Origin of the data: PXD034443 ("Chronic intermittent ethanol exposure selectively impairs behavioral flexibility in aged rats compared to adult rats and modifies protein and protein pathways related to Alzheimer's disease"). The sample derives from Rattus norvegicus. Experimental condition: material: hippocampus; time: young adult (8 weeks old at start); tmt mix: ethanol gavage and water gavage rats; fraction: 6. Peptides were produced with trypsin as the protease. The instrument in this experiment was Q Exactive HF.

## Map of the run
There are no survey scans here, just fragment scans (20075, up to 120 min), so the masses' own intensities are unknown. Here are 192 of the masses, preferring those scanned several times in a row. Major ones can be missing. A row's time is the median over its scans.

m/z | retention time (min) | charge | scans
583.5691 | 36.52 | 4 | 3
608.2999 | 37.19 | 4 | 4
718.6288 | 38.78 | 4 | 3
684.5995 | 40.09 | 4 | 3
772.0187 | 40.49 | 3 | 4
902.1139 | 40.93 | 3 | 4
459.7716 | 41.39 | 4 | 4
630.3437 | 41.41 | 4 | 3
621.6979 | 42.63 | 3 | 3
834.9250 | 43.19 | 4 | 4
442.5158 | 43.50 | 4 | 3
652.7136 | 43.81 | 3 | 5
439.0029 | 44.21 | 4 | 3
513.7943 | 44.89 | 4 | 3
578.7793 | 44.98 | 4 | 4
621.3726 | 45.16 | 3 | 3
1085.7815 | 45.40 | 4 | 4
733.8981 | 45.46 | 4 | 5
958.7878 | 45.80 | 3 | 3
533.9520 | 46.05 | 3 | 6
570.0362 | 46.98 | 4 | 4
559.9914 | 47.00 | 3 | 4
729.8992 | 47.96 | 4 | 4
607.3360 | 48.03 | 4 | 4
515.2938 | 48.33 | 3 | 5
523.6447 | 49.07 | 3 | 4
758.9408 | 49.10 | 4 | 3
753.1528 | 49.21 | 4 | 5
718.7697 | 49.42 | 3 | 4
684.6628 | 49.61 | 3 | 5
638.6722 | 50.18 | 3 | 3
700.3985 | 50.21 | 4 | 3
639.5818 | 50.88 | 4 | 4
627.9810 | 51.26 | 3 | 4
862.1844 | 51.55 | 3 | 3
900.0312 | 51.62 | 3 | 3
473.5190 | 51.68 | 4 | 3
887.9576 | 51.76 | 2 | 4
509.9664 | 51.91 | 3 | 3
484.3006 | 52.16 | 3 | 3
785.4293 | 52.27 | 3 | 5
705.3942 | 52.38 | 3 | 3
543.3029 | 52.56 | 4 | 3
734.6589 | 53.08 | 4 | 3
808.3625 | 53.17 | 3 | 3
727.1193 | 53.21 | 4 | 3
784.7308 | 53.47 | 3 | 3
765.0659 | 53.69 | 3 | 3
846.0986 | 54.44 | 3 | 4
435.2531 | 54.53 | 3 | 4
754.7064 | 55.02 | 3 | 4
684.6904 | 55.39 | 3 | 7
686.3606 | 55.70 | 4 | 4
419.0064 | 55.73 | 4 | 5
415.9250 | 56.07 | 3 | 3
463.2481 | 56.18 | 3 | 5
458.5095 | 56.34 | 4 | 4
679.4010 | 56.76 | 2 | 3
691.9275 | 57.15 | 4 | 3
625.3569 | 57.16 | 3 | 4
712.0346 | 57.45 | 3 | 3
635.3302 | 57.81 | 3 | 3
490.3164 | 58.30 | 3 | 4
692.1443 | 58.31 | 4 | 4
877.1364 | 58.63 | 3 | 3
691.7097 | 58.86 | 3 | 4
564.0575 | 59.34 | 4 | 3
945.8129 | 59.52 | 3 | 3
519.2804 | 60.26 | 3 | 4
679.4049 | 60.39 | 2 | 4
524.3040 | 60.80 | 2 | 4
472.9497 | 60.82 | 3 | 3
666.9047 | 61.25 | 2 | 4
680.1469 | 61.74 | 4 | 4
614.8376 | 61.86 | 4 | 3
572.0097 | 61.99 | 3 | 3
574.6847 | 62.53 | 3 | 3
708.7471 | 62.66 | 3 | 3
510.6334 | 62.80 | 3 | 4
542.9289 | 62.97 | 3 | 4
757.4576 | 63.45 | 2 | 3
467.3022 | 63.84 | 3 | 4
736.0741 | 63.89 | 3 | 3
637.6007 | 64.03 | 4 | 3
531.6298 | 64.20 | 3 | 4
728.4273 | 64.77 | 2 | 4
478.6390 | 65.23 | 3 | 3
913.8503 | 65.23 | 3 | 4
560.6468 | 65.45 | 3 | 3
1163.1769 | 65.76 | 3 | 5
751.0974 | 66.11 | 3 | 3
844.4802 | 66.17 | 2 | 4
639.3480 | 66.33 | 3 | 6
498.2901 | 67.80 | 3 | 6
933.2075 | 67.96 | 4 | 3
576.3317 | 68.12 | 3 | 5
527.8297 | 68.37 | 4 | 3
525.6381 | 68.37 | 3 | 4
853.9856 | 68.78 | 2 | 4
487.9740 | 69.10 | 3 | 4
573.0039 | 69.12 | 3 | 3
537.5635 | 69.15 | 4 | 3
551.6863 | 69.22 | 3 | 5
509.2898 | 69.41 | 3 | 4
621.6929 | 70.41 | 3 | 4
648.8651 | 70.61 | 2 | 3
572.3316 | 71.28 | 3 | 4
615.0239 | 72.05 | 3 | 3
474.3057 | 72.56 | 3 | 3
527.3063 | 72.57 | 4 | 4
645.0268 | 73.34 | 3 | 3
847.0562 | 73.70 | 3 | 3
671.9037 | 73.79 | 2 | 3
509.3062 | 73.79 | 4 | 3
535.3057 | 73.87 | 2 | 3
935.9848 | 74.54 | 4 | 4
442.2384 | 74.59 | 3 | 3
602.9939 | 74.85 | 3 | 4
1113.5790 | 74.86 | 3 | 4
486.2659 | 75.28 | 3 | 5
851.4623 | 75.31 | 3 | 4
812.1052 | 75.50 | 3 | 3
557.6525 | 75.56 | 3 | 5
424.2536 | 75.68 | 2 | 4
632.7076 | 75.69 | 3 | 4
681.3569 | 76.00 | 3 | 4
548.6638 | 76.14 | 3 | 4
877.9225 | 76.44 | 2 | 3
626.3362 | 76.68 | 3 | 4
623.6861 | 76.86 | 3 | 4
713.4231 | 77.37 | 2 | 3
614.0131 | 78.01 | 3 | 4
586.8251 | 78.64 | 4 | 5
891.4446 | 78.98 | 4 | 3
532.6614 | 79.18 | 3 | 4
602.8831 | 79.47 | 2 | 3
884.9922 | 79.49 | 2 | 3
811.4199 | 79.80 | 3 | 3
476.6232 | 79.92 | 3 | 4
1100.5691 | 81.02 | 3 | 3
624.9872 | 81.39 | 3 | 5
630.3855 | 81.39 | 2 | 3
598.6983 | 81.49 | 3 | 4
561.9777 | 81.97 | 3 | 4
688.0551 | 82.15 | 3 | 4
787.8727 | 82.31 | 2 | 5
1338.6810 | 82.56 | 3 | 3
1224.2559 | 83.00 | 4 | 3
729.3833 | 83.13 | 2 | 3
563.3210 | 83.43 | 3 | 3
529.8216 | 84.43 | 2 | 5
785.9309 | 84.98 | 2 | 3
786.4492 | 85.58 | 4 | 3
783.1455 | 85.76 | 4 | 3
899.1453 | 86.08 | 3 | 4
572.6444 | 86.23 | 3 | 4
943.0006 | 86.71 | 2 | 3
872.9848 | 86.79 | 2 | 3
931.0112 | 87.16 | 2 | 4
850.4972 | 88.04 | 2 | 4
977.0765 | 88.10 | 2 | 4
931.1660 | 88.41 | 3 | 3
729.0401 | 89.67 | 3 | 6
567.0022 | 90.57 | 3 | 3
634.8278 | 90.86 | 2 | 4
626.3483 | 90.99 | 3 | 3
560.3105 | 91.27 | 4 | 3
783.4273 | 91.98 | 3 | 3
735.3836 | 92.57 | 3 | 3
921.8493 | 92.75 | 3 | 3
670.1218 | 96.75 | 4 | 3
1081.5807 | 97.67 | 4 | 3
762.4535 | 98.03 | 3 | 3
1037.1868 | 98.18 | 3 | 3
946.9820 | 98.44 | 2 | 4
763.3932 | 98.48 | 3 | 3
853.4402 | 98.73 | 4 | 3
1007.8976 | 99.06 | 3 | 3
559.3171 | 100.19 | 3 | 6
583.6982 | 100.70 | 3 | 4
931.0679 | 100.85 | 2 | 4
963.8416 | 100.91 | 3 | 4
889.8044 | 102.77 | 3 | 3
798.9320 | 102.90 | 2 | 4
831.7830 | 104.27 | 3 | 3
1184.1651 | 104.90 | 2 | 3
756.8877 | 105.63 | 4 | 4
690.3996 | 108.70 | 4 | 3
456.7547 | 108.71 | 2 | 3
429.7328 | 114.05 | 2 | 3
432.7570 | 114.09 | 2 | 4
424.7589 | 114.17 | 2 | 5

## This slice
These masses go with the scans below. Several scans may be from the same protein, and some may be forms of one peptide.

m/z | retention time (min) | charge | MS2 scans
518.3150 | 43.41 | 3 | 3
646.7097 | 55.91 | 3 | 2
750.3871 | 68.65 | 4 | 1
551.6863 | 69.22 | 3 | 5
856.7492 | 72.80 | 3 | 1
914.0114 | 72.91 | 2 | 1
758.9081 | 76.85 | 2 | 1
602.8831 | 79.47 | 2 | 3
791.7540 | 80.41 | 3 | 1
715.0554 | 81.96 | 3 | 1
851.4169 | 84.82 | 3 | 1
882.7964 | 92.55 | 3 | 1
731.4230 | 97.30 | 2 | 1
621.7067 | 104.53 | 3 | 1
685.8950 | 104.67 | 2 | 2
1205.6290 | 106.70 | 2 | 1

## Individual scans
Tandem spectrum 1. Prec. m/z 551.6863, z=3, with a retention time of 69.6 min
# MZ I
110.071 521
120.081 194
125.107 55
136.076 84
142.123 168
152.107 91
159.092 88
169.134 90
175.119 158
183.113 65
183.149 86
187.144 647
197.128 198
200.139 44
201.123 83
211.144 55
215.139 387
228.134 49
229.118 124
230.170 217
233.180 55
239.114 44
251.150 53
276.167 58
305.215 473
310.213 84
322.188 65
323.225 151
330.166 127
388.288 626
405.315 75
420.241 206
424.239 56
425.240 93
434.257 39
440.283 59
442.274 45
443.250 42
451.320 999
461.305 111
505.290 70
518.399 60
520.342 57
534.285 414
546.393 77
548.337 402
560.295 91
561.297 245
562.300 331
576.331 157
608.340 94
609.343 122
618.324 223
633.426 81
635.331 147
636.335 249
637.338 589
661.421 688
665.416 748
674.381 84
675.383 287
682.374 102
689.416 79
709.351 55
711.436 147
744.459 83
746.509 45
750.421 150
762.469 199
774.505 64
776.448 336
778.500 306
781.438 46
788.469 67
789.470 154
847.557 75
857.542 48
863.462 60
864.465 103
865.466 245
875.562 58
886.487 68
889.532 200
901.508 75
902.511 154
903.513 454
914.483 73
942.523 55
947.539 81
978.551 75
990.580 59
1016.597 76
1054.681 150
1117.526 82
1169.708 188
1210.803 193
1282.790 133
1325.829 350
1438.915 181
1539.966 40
Interpreted peaks: 451.32 [y1 +K[TMTpro]], 665.42 [y3 +DV], 778.50 [y4 +L], 1210.80 [y5 +K[TMTpro]], 1325.83 [y6 +D], 1438.92 [y7 +L], 1539.97 [y8 +T], 215.14 [b2 +LT], 443.25 [b4 +LD], 197.13 [b2-H2O], 310.21 [b3-H2O], 425.24 [b4-H2O], 857.54 [b5-H2O], 187.14 [a2], 330.17 [internal-TLD], 661.42 [internal-LDK[TMTpro]], 762.47 [internal-TLDK[TMTpro]], 774.51 [internal-LDK[TMTpro]L], 776.45 [internal-DK[TMTpro]LD], 305.22 [intact tag]
Candidates, best first:
* LTLDK[TMTpro]LDVK[TMTpro] [firm]
Source protein: Phosphoglycerate kinase 1 (Pgk1, P16617)

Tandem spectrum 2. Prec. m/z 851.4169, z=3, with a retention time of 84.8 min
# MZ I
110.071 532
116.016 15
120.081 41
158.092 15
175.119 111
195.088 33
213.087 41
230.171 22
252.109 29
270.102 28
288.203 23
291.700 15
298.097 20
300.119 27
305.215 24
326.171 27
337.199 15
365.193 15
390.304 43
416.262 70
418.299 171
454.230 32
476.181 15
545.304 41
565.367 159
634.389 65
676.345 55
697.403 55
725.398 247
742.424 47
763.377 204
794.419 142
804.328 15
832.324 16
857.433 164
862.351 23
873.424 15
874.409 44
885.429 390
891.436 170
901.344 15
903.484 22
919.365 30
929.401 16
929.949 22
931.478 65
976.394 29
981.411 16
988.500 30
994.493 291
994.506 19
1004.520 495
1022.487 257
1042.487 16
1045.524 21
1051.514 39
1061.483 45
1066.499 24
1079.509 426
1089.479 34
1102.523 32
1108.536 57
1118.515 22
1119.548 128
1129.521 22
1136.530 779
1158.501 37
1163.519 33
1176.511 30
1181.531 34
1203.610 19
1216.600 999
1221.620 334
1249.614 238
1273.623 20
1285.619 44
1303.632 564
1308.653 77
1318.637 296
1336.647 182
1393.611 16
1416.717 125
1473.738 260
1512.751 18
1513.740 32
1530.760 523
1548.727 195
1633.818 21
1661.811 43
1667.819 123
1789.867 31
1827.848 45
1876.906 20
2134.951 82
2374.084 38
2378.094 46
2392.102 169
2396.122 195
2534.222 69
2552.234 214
Interpreted peaks: 175.12 [y1 +R], 288.20 [y2 +I], 416.26 [y3 +Q], 545.30 [y4 +E], 676.35 [y5 +M], 763.38 [y6 +S], 891.44 [y7 +Q], 1004.52 [y8 +L], 1119.55 [y9 +D], 1216.60 [y10 +P], 1303.63 [y11 +S], 1416.72 [y12 +L], 1473.74 [y13 +G], 1530.76 [y14 +G], 1667.82 [y15 +H], 1827.85 [y16 +C[Carbamidomethyl]], 2134.95 [y18 +FC[Carbamidomethyl]], 418.30 [b1 +[TMTpro]-I], 565.37 [b2 +F], 725.40 [b3 +C[Carbamidomethyl]], 885.43 [b4 +C[Carbamidomethyl]], 1022.49 [b5 +H], 1079.51 [b6 +G], 1136.53 [b7 +G], 1249.61 [b8 +L], 1336.65 [b9 +S], 1548.73 [b11 +PD], 1661.81 [b12 +L], 1789.87 [b13 +Q], 1876.91 [b14 +S], 158.09 [y1-NH3], 873.42 [y7-H2O], 874.41 [y7-NH3], 1102.52 [y9-NH3], 1285.62 [y11-H2O], 1512.75 [y14-H2O], 1513.74 [y14-NH3], 1118.52 [b7-H2O], 1318.64 [b9-H2O], 929.95 [b14-H2O^2], 390.30 [a1], 697.40 [a3], 857.43 [a4], 994.49 [a5], 1051.51 [a6], 1108.54 [a7], 1221.62 [a8], 1308.65 [a9], 1633.82 [a12], 2552.23 [precursor], 195.09 [internal-HG], 213.09 [internal-PD], 252.11 [internal-HGG], 270.10 [internal-C[Carbamidomethyl]H-CO], 298.10 [internal-C[Carbamidomethyl]H], 300.12 [internal-SPD], 326.17 [internal-PDL], 365.19 [internal-HGGL], 454.23 [internal-PDLQ], 476.18 [internal-QSME], 110.07 [imm(H)], 120.08 [imm(F)], 305.22 [intact tag]
Candidates, best first:
* [TMTpro]-IFC[Carbamidomethyl]C[Carbamidomethyl]HGGLSPDLQSMEQIR [firm]
Source protein: Serine/threonine-protein phosphatase PP1-beta catalytic subunit (Ppp1cb, P62142) (or a close relative)

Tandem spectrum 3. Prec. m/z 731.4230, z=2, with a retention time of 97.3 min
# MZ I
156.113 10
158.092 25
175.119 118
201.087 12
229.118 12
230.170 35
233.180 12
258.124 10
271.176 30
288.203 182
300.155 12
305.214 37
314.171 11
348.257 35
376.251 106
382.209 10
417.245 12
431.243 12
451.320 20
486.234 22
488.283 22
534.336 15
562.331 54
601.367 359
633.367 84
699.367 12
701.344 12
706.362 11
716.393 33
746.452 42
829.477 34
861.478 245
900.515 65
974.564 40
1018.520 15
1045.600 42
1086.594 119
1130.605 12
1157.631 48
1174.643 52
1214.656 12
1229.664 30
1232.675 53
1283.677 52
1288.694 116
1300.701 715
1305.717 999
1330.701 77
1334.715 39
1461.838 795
Interpreted peaks: 175.12 [y1 +R], 288.20 [y2 +L], 417.25 [y3 +E], 488.28 [y4 +A], 601.37 [y5 +I], 716.39 [y6 +D], 829.48 [y7 +L], 900.52 [y8 +A], 1086.59 [y9 +W], 376.25 [b1 +[TMTpro]-A], 562.33 [b2 +W], 633.37 [b3 +A], 746.45 [b4 +L], 861.48 [b5 +D], 974.56 [b6 +I], 1045.60 [b7 +A], 1174.64 [b8 +E], 158.09 [y1-NH3], 271.18 [y2-NH3], 699.37 [y6-NH3], 348.26 [a1], 534.34 [a2], 1461.84 [precursor], 300.16 [internal-ALD], 314.17 [internal-IAE], 486.23 [internal-WALD], 305.21 [intact tag]
Candidates, best first:
* [TMTpro]-AWALDIAELR [firm]
Source protein: Alanine aminotransferase 1 (Gpt, P25409)

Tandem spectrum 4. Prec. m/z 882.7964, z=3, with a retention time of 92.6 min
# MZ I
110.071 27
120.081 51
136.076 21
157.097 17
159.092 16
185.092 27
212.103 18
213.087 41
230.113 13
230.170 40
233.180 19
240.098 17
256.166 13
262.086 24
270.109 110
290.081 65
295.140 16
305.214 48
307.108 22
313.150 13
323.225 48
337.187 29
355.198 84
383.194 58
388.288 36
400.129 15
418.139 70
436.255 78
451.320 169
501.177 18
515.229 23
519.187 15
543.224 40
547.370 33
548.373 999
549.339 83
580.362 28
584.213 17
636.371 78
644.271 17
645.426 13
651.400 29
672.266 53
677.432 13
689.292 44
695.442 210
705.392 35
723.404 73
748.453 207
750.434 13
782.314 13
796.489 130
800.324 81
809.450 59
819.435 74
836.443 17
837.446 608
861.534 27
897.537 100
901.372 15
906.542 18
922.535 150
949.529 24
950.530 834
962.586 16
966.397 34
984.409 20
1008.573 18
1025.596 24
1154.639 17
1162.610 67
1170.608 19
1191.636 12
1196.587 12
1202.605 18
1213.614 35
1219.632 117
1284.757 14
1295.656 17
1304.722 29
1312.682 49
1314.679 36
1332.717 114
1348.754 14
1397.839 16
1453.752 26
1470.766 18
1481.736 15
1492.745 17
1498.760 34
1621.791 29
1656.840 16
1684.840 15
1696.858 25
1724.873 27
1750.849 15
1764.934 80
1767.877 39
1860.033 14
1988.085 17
Interpreted peaks: 451.32 [y1 +K[TMTpro]], 548.37 [y2 +P], 695.44 [y3 +F], 796.49 [y4 +T], 897.54 [y5 +T], 1025.60 [y6 +Q], 1154.64 [y7 +E], 1314.68 [y8 +C[Carbamidomethyl]], 1696.86 [y12], 436.26 [b1 +[TMTpro]-M], 549.34 [b2 +L], 636.37 [b3 +S], 723.40 [b4 +S], 837.45 [b5 +N], 950.53 [b6 +I], 1162.61 [b8 +PD], 1219.63 [b9 +G], 1332.72 [b10 +I], 1492.75 [b11 +C[Carbamidomethyl]], 1621.79 [b12 +E], 677.43 [y3-H2O], 1008.57 [y6-NH3], 705.39 [b4-H2O], 819.44 [b5-H2O], 1202.61 [b9-NH3], 809.45 [a5], 922.54 [a6], 1191.64 [a9], 1304.72 [a10], 185.09 [internal-PD-CO], 212.10 [internal-QT-H2O], 213.09 [internal-PD], 230.11 [internal-QT], 262.09 [internal-C[Carbamidomethyl]E-CO], 270.11 [internal-PDG], 290.08 [internal-C[Carbamidomethyl]E], 383.19 [internal-IPDG], 400.13 [internal-C[Carbamidomethyl]EQ-H2O], 418.14 [internal-C[Carbamidomethyl]EQ], 519.19 [internal-C[Carbamidomethyl]EQT], 543.22 [internal-PDGIC[Carbamidomethyl]], 672.27 [internal-PDGIC[Carbamidomethyl]E], 120.08 [imm(F)], 305.21 [intact tag]
Candidates, best first:
* [TMTpro]-MLSSNIPDGIC[Carbamidomethyl]EQTTFPK[TMTpro] [firm]
Source protein: Ankyrin 3 (Ank3, A0ABK0M8U1)

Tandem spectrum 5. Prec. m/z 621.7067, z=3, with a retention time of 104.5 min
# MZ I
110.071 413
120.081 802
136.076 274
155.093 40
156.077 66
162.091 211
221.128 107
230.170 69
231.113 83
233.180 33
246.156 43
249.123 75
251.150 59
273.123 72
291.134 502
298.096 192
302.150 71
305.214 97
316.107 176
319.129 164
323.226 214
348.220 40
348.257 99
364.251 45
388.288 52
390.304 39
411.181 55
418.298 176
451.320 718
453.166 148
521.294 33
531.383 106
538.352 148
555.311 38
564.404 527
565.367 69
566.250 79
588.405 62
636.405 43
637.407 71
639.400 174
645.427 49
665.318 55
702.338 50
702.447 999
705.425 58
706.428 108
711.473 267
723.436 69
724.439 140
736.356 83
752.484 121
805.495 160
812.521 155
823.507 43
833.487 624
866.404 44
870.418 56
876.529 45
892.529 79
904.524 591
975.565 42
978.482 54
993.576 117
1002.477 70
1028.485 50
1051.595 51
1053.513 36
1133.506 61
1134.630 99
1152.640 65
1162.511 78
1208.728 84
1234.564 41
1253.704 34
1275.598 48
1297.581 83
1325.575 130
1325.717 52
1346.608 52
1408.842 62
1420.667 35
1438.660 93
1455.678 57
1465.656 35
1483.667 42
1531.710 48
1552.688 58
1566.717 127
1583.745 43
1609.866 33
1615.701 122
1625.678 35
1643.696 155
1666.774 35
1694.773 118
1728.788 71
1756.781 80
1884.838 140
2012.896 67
Interpreted peaks: 451.32 [y1 +K[TMTpro]], 564.40 [y2 +L], 711.47 [y3 +F], 812.52 [y4 +T], 418.30 [b1 +[TMTpro]-I], 531.38 [b2 +I], 588.41 [b3 +G], 645.43 [b4 +G], 702.45 [b5 +G], 833.49 [b6 +M], 904.52 [b7 +A], 1051.60 [b8 +F], 1152.64 [b9 +T], 1134.63 [b9-H2O], 390.30 [a1], 805.50 [a6], 876.53 [a7], 221.13 [internal-FT-CO], 231.11 [internal-FT-H2O], 249.12 [internal-FT], 120.08 [imm(F)], 305.21 [intact tag]
Candidates, best first:
* [TMTpro]-IIGGGMAFTFLK[TMTpro] [firm]
Source protein: Phosphoglycerate kinase 1 (Pgk1, P16617)

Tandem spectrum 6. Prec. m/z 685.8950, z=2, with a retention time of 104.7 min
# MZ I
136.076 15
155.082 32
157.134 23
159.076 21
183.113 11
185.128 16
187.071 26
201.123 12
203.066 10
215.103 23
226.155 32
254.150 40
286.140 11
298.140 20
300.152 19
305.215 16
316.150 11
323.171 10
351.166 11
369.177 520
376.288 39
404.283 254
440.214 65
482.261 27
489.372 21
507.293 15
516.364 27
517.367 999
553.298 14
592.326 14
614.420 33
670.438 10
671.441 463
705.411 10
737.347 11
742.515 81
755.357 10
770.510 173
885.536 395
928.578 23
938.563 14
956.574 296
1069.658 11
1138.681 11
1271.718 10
Interpreted peaks: 215.10 [y2 +N[Ammonia-loss]V], 404.28 [b1 +[TMTpro]-V], 517.37 [b2 +L], 614.42 [b3 +P], 671.44 [b4 +G], 770.51 [b5 +V], 885.54 [b6 +D], 956.57 [b7 +A], 1069.66 [b8 +L], 938.56 [b7-H2O], 1138.68 [b9-H2O], 376.29 [a1], 489.37 [a2], 742.52 [a5], 928.58 [a7], 155.08 [internal-PG], 157.13 [internal-AL-CO], 159.08 [internal-DA-CO], 183.11 [internal-LS-H2O], 185.13 [internal-AL], 187.07 [internal-DA], 201.12 [internal-LS], 254.15 [internal-PGV], 286.14 [internal-VDA], 298.14 [internal-LSN[Ammonia-loss]], 369.18 [internal-PGVD], 440.21 [internal-PGVDA], 553.30 [internal-PGVDAL], 305.22 [intact tag]
Candidates, best first:
* [TMTpro]-VLPGVDALSN[Ammonia-loss]V [fair]
Source protein: Phosphoglycerate kinase 1 (Pgk1, P16617), if the peptide is right

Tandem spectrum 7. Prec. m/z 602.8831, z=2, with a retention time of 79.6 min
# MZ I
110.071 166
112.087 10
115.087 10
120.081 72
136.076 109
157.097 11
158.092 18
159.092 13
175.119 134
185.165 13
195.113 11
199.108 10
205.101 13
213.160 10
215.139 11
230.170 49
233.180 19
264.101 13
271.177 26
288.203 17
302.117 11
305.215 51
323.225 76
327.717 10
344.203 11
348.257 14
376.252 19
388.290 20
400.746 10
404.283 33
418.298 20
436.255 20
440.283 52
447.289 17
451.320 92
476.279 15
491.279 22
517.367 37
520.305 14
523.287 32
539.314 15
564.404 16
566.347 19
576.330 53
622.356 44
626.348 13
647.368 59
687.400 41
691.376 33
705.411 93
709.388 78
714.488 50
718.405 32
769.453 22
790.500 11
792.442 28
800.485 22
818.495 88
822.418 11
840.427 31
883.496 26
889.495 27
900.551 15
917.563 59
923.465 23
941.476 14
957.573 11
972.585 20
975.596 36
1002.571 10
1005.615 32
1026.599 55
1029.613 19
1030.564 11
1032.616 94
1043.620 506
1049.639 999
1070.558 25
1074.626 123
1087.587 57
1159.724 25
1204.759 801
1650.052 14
Interpreted peaks: 175.12 [y1 +R], 288.20 [y2 +L], 714.49 [y6], 491.28 [b2 +[TMTpro]-GE], 705.41 [b4 +LT], 818.50 [b5 +I], 917.56 [b6 +V], 158.09 [y1-NH3], 271.18 [y2-NH3], 687.40 [b4-H2O], 800.49 [b5-H2O], 790.50 [a5], 1204.76 [precursor], 112.09 [imm(R-NH3)], 305.22 [intact tag]
Candidates, best first:
* [TMTpro]-GELTIVLR [good]
Source protein: Synaptotagmin-like protein 5 (Sytl5, Q812E4)

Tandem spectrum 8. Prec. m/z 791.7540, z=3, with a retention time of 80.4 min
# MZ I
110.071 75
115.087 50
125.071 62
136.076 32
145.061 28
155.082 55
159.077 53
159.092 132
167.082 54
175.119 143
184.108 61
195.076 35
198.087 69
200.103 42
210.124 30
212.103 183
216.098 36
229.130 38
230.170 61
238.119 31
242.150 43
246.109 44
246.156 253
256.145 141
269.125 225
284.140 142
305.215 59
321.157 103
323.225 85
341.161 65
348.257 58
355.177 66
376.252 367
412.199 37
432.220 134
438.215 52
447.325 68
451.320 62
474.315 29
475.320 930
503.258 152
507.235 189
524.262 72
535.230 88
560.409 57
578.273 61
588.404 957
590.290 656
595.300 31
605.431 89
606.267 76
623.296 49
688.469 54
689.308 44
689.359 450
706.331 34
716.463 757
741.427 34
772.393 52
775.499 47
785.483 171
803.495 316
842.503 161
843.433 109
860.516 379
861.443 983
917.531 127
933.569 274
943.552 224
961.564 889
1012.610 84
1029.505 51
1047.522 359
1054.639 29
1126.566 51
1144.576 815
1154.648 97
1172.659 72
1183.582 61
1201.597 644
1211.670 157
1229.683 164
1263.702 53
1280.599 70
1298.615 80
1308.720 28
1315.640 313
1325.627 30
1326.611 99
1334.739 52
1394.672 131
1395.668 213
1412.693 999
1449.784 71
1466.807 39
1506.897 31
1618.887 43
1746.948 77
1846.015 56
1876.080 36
Interpreted peaks: 175.12 [y1 +R], 246.16 [y2 +A], 432.22 [y4 +GE], 503.26 [y5 +A], 590.29 [y6 +S], 689.36 [y7 +V], 861.44 [y9 +AT], 1047.52 [y10 +W], 524.26 [y10^2], 1144.58 [y11 +P], 1201.60 [y12 +G], 1315.64 [y13 +N], 1412.69 [y14 +P], 376.25 [b1 +[TMTpro]-A], 475.32 [b2 +V], 588.40 [b3 +L], 716.46 [b4 +Q], 803.50 [b5 +S], 860.52 [b6 +G], 961.56 [b7 +T], 1172.66 [b9 +PN], 1229.68 [b10 +G], 229.13 [y2-NH3], 772.39 [y8-H2O], 843.43 [y9-H2O], 1029.51 [y10-H2O], 1126.57 [y11-H2O], 1183.58 [y12-H2O], 1298.62 [y13-NH3], 1394.67 [y14-H2O], 1395.67 [y14-NH3], 785.48 [b5-H2O], 842.50 [b6-H2O], 943.55 [b7-H2O], 1154.65 [b9-H2O], 1211.67 [b10-H2O], 1308.72 [b11-H2O], 348.26 [a1], 447.33 [a2], 560.41 [a3], 688.47 [a4], 775.50 [a5], 933.57 [a7], 145.06 [internal-SG], 155.08 [internal-GP], 159.08 [internal-GT], 184.11 [internal-PN-CO], 198.09 [internal-QS-H2O], 212.10 [internal-PN], 216.10 [internal-QS], 242.15 [internal-LQ], 246.11 [internal-SGT], 256.15 [internal-PW-CO], 269.13 [internal-PNG], 284.14 [internal-PW], 341.16 [internal-GPW], 355.18 [internal-PWA], 412.20 [internal-GPWA], 623.30 [internal-PNGPWA], 159.09 [imm(W)], 305.22 [intact tag]
Candidates, best first:
* [TMTpro]-AVLQSGTPNGPWATVSAGEAR [firm]
Source protein: Acetylcholinesterase (Ache, P37136)

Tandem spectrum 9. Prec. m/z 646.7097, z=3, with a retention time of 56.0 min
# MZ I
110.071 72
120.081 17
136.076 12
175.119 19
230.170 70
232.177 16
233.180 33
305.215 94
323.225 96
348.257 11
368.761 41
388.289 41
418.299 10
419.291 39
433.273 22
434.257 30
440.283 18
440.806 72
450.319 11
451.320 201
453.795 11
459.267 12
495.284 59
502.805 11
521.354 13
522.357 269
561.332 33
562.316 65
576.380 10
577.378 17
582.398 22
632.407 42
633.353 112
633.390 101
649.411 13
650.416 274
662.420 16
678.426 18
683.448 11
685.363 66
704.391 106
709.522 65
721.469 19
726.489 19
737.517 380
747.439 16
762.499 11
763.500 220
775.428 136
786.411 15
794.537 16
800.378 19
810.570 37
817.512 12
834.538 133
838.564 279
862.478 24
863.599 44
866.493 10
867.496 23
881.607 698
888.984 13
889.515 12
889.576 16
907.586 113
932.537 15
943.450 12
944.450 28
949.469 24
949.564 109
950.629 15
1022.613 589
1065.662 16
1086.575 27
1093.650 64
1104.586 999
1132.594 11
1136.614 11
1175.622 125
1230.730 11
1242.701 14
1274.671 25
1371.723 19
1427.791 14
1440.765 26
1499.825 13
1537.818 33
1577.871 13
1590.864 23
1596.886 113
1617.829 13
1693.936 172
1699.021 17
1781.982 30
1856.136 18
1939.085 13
Interpreted peaks: 451.32 [y1 +K[TMTpro]], 522.36 [y2 +A], 650.42 [y3 +Q], 763.50 [y4 +L], 834.54 [y5 +A], 949.56 [y6 +D], 737.52 [b1 +[TMTpro]-K[TMTpro]], 838.56 [b2 +T], 495.28 [b3^2 +C[Trioxidation]], 1104.59 [b4 +D], 1175.62 [b5 +A], 632.41 [y3-H2O], 633.39 [y3-NH3], 817.51 [y5-NH3], 932.54 [y6-NH3], 1086.58 [b4-H2O], 709.52 [a1], 810.57 [a2], 305.22 [intact tag]
Candidates, best first:
* [TMTpro]-K[TMTpro]TC[Trioxidation]DALQAK[TMTpro] [good]
Source protein: proton-translocating NAD(P)(+) transhydrogenase (Nnt, A0A8I6A0P0)

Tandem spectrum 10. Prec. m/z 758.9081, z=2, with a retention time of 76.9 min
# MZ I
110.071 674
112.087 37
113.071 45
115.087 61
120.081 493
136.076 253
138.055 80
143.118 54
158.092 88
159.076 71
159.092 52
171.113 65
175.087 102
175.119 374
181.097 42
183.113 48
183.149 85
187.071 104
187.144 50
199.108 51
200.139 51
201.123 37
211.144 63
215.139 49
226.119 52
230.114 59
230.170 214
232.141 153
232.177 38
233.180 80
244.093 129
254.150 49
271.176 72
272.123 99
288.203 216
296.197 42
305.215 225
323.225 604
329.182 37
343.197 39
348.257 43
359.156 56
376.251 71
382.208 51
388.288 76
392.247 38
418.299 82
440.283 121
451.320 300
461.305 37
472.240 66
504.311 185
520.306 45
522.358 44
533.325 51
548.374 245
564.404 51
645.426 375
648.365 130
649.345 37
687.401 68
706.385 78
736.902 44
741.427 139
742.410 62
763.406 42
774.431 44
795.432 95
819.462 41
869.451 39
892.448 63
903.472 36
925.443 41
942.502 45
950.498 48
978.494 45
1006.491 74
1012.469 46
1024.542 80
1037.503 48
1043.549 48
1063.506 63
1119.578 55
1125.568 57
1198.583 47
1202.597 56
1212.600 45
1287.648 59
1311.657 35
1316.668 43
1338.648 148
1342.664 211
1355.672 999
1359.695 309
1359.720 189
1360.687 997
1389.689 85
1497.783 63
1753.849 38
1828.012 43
Interpreted peaks: 175.12 [y1 +R], 232.14 [y2 +G], 869.45 [y7], 1125.57 [y10 +GAQ], 392.25 [b1 +[TMTpro]-S], 520.31 [b3 +GA], 648.37 [b4 +Q], 795.43 [b5 +F], 942.50 [b6 +F], 1043.55 [b7 +T], 158.09 [y1-NH3], 112.09 [imm(R-NH3)], 120.08 [imm(F)], 305.22 [intact tag]
Candidates, best first:
* [TMTpro]-SGAQFFTLEGR [good]
Source protein: Ankyrin 3 (Ank3, A0ABK0M8U1)

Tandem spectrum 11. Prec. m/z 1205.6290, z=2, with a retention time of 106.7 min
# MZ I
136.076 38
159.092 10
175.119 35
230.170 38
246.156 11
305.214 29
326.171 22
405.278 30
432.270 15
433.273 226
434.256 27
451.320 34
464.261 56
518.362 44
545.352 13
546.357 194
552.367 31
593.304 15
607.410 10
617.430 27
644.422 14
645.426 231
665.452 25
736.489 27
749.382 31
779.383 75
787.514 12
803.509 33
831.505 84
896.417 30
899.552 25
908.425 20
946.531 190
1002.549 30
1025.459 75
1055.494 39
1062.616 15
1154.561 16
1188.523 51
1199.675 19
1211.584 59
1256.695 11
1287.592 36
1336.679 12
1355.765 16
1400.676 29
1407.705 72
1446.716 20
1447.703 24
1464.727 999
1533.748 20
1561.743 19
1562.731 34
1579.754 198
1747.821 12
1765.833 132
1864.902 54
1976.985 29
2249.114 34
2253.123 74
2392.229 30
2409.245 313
Interpreted peaks: 175.12 [y1 +R], 246.16 [y2 +A], 464.26 [y4 +AF], 593.30 [y5 +E], 779.38 [y6 +W], 908.43 [y7 +E], 1055.49 [y8 +F], 1154.56 [y9 +V], 1211.58 [y10 +G], 1407.71 [y12 +PV], 1464.73 [y13 +G], 1579.75 [y14 +N[Deamidated]], 1765.83 [y15 +W], 1864.90 [y16 +V], 433.27 [b1 +[TMTpro]-Q], 546.36 [b2 +I], 645.43 [b3 +V], 831.51 [b4 +W], 946.53 [b5 +N[Deamidated]], 1199.68 [b8 +GPV], 1256.70 [b9 +G], 1355.77 [b10 +V], 1446.72 [y13-H2O], 1447.70 [y13-NH3], 1561.74 [y14-H2O], 1562.73 [y14-NH3], 1747.82 [y15-H2O], 405.28 [a1], 518.36 [a2], 617.43 [a3], 803.51 [a4], 159.09 [imm(W)], 305.21 [intact tag]
Candidates, best first:
* [TMTpro]-QIVWN[Deamidated]GPVGVFEWEAFAR [firm]
Source protein: Phosphoglycerate kinase 1 (Pgk1, P16617)

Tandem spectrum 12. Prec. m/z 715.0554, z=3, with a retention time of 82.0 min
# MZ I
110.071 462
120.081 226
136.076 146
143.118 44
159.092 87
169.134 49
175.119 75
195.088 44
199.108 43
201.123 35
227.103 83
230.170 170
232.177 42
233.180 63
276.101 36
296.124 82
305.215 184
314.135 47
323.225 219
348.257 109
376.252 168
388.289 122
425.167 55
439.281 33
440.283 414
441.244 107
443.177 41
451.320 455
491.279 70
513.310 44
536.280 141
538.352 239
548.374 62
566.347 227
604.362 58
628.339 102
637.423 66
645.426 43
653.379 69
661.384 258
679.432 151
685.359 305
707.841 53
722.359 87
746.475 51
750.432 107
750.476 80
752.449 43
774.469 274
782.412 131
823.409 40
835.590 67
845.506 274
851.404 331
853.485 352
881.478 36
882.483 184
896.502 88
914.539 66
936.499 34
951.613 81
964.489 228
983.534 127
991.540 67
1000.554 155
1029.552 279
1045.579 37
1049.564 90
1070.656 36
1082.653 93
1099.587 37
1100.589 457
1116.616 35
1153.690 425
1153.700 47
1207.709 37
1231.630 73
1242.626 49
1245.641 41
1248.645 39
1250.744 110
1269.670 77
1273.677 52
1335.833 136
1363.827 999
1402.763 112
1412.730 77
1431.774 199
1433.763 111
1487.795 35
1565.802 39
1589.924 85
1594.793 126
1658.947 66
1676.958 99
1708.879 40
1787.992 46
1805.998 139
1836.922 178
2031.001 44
Interpreted peaks: 451.32 [y1 +K[TMTpro]], 566.35 [y2 +D], 679.43 [y3 +L], 750.48 [y4 +A], 376.25 [b1 +[TMTpro]-A], 513.31 [b2 +H], 628.34 [b3 +D], 685.36 [b4 +G], 782.41 [b5 +P], 881.48 [b6 +V], 441.24 [b6^2], 1099.59 [b8 +FA], 896.50 [y5-NH3], 1245.64 [y8-NH3], 348.26 [a1], 853.49 [a6], 110.07 [imm(H)], 120.08 [imm(F)], 136.08 [imm(Y)], 305.22 [intact tag]
Candidates, best first:
* [TMTpro]-AHDGPVFAMYALDK[TMTpro] [firm]
Source protein: EMAP like 6 (Eml6, A0ABK0LRF1)

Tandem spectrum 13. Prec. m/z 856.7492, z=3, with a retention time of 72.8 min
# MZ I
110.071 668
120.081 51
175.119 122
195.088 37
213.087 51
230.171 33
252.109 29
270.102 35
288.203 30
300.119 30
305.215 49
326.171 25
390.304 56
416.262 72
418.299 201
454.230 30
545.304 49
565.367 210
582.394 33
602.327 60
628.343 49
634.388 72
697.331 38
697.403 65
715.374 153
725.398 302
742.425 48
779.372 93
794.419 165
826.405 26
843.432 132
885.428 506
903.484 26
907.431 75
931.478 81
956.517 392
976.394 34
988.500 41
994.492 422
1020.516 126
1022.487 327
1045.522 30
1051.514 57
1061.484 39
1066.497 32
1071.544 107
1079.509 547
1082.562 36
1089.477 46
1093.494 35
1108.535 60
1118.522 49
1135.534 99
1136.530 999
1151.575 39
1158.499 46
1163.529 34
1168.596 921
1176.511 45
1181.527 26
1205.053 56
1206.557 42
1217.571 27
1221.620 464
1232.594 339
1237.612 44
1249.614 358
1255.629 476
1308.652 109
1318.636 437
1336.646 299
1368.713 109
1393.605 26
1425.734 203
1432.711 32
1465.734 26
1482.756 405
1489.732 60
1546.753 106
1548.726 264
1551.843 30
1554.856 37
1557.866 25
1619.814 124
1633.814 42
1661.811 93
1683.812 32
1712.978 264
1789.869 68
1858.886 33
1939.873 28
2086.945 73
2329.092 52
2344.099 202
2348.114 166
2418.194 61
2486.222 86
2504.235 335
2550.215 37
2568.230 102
Relative to scan 2, the neutral mass is about 16.00 Da heavier. Recurring here: scan 2's b9, b11, b12, b13, y1, y2, y3 and y4. Shifted by that mass: that scan's y6 to 779.37, y7 to 907.43, y8 to 1020.52, y9 to 1135.53, y10 to 1232.59.
Interpreted peaks: 175.12 [y1 +R], 288.20 [y2 +I], 416.26 [y3 +Q], 545.30 [y4 +E], 779.37 [y6 +SM[Oxidation]], 907.43 [y7 +Q], 1020.52 [y8 +L], 1135.53 [y9 +D], 1232.59 [y10 +P], 1432.71 [y12 +LS], 1489.73 [y13 +G], 1546.75 [y14 +G], 1683.81 [y15 +H], 418.30 [b1 +[TMTpro]-I], 565.37 [b2 +F], 725.40 [b3 +C[Carbamidomethyl]], 885.43 [b4 +C[Carbamidomethyl]], 1022.49 [b5 +H], 1079.51 [b6 +G], 1136.53 [b7 +G], 1249.61 [b8 +L], 1336.65 [b9 +S], 1548.73 [b11 +PD], 1661.81 [b12 +L], 1789.87 [b13 +Q], 628.34 [y5-CH4SO], 715.37 [y6-CH4SO], 843.43 [y7-CH4SO], 956.52 [y8-CH4SO], 1071.54 [y9-CH4SO], 1168.60 [y10-CH4SO], 1255.63 [y11-CH4SO], 1368.71 [y12-CH4SO], 1425.73 [y13-CH4SO], 1482.76 [y14-CH4SO], 1619.81 [y15-CH4SO], 1939.87 [y17-CH4SO], 2086.95 [y18-CH4SO], 1118.52 [b7-H2O], 1318.64 [b9-H2O], 1858.89 [b14-H2O], 390.30 [a1], 697.40 [a3], 994.49 [a5], 1051.51 [a6], 1108.54 [a7], 1221.62 [a8], 1308.65 [a9], 1633.81 [a12], 2568.23 [precursor], 195.09 [internal-HG], 213.09 [internal-PD], 252.11 [internal-HGG], 300.12 [internal-SPD], 326.17 [internal-PDL], 454.23 [internal-PDLQ], 110.07 [imm(H)], 120.08 [imm(F)], 305.22 [intact tag]
Candidates, best first:
* [TMTpro]-IFC[Carbamidomethyl]C[Carbamidomethyl]HGGLSPDLQSM[Oxidation]EQIR [firm]
Source protein: Serine/threonine-protein phosphatase PP1-beta catalytic subunit (Ppp1cb, P62142) (or a close relative)

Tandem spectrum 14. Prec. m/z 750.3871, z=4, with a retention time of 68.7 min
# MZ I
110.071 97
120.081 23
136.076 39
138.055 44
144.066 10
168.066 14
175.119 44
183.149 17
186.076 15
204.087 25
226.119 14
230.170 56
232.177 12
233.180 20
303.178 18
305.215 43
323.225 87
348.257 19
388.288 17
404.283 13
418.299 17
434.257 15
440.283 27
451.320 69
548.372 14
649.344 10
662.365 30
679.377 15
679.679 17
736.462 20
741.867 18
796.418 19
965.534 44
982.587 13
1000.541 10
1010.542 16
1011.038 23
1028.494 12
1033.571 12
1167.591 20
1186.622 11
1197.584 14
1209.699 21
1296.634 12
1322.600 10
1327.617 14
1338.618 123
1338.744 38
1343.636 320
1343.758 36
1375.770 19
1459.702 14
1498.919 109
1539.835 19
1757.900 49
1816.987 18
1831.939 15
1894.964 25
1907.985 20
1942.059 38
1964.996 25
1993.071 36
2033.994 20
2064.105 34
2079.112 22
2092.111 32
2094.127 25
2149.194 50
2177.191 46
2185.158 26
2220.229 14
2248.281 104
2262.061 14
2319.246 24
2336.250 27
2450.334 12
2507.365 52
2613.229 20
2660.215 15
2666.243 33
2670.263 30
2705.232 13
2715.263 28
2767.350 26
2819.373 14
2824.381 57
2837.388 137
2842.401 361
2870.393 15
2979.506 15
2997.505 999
Interpreted peaks: none
Candidates, best first: not identified

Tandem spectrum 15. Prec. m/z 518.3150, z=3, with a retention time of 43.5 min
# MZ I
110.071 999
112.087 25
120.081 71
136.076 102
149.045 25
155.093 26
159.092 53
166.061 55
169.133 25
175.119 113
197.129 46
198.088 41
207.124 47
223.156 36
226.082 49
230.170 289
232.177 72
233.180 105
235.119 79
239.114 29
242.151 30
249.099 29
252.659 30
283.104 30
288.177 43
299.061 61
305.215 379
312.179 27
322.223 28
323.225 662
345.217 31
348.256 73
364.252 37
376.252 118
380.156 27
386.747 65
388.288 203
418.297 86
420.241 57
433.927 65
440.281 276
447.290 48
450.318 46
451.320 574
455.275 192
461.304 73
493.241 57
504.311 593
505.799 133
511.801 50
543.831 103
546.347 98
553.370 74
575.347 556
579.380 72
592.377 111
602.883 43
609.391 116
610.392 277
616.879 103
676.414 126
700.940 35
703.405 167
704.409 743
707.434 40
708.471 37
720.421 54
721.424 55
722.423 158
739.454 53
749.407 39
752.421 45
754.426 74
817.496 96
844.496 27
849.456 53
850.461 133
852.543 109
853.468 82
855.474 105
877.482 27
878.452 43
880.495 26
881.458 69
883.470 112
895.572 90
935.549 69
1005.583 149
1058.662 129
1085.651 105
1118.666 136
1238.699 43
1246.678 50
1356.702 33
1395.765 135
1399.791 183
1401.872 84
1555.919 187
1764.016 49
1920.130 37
Interpreted peaks: 451.32 [y1 +K[TMTpro]], 609.39 [y3 +GT], 376.25 [b1 +[TMTpro]-A], 447.29 [b2 +A], 504.31 [b3 +G], 575.35 [b4 +A], 703.41 [b5 +Q], 720.42 [y4-NH3], 348.26 [a1], 305.22 [intact tag]
Candidates, best first:
* [TMTpro]-AAGAQIQGTK[TMTpro] [firm]
Source protein: proton-translocating NAD(P)(+) transhydrogenase (Nnt, A0A8I6A0P0)

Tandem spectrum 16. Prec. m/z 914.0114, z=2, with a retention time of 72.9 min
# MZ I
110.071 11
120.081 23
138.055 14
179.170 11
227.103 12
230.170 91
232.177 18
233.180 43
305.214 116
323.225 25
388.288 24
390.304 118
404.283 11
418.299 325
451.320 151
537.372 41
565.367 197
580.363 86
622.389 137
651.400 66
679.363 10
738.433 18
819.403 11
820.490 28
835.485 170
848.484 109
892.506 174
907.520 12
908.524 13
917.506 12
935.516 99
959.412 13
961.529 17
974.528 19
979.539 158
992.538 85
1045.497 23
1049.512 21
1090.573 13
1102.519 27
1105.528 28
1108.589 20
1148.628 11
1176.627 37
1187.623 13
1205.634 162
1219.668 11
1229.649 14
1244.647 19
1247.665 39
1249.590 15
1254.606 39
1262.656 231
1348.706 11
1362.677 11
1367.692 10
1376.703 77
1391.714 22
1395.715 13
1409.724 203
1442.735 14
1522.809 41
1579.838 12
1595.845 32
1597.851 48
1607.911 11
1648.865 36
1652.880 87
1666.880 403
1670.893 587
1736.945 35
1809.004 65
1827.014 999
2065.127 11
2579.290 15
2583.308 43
Interpreted peaks: 451.32 [y1 +K[TMTpro]], 580.36 [y2 +E], 651.40 [y3 +A], 738.43 [y4 +S], 835.49 [y5 +P], 892.51 [y6 +G], 979.54 [y7 +S], 1108.59 [y8 +E], 1205.63 [y9 +P], 1262.66 [y10 +G], 1409.72 [y11 +F], 418.30 [b1 +[TMTpro]-L], 565.37 [b2 +F], 622.39 [b3 +G], 848.48 [b5 +PE], 935.52 [b6 +S], 992.54 [b7 +G], 1176.63 [b9 +PS], 1247.67 [b10 +A], 1376.70 [b11 +E], 961.53 [y7-H2O], 1090.57 [y8-H2O], 1187.62 [y9-H2O], 1244.65 [y10-H2O], 1391.71 [y11-H2O], 917.51 [b6-H2O], 974.53 [b7-H2O], 1229.65 [b10-H2O], 390.30 [a1], 537.37 [a2], 820.49 [a5], 907.52 [a6], 1148.63 [a9], 1219.67 [a10], 1348.71 [a11], 1827.01 [precursor], 227.10 [internal-PE], 120.08 [imm(F)], 305.21 [intact tag], 908.52 [a6 isotope]
Candidates, best first:
* [TMTpro]-LFGPESGPSAEK[TMTpro] [firm]
Source protein: FUN14 domain-containing protein 2 (Fundc2, D3ZAQ0)

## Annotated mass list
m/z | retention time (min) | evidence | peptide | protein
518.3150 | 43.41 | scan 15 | [TMTpro]-AAGAQIQGTK[TMTpro] | Nnt
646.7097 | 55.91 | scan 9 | [TMTpro]-K[TMTpro]TC[Trioxidation]DALQAK[TMTpro] | Nnt
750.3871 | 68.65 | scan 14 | unknown | -
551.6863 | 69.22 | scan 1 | LTLDK[TMTpro]LDVK[TMTpro] | Pgk1
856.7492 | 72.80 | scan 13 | [TMTpro]-IFC[Carbamidomethyl]C[Carbamidomethyl]HGGLSPDLQSM[Oxidation]EQIR | Ppp1cb (or a close relative)
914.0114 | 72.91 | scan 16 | [TMTpro]-LFGPESGPSAEK[TMTpro] | Fundc2
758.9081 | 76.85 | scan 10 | [TMTpro]-SGAQFFTLEGR | Ank3
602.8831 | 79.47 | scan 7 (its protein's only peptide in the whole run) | [TMTpro]-GELTIVLR | Sytl5 (rests on one peptide)
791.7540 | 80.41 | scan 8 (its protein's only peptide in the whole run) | [TMTpro]-AVLQSGTPNGPWATVSAGEAR | Ache (rests on one peptide)
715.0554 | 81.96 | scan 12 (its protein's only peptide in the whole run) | [TMTpro]-AHDGPVFAMYALDK[TMTpro] | Eml6 (rests on one peptide)
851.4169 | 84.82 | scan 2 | [TMTpro]-IFC[Carbamidomethyl]C[Carbamidomethyl]HGGLSPDLQSMEQIR | Ppp1cb (or a close relative)
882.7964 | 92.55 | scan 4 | [TMTpro]-MLSSNIPDGIC[Carbamidomethyl]EQTTFPK[TMTpro] | Ank3
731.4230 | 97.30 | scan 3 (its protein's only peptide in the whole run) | [TMTpro]-AWALDIAELR | Gpt (rests on one peptide)
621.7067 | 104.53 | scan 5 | [TMTpro]-IIGGGMAFTFLK[TMTpro] | Pgk1
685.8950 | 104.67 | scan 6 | [TMTpro]-VLPGVDALSN[Ammonia-loss]V (uncertain) | Pgk1, if the peptide is right
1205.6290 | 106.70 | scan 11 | [TMTpro]-QIVWN[Deamidated]GPVGVFEWEAFAR | Pgk1

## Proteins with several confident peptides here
- Scans 1, 5 and 11: 3 peptides of Phosphoglycerate kinase 1 (Pgk1, P16617). These scans cover residues 7-15, 235-246 and 333-350 of its 417 residues. Scan 6 may belong here too.
- Scans 4 and 10: 2 peptides of Ankyrin 3 (Ank3, A0ABK0M8U1). These scans cover residues 2921-2938 and 3436-3446 of its 4292 residues.
- Scans 9 and 15: 2 peptides of proton-translocating NAD(P)(+) transhydrogenase (Nnt, A0A8I6A0P0). These scans cover residues 163-172 and 1126-1134 of its 1141 residues.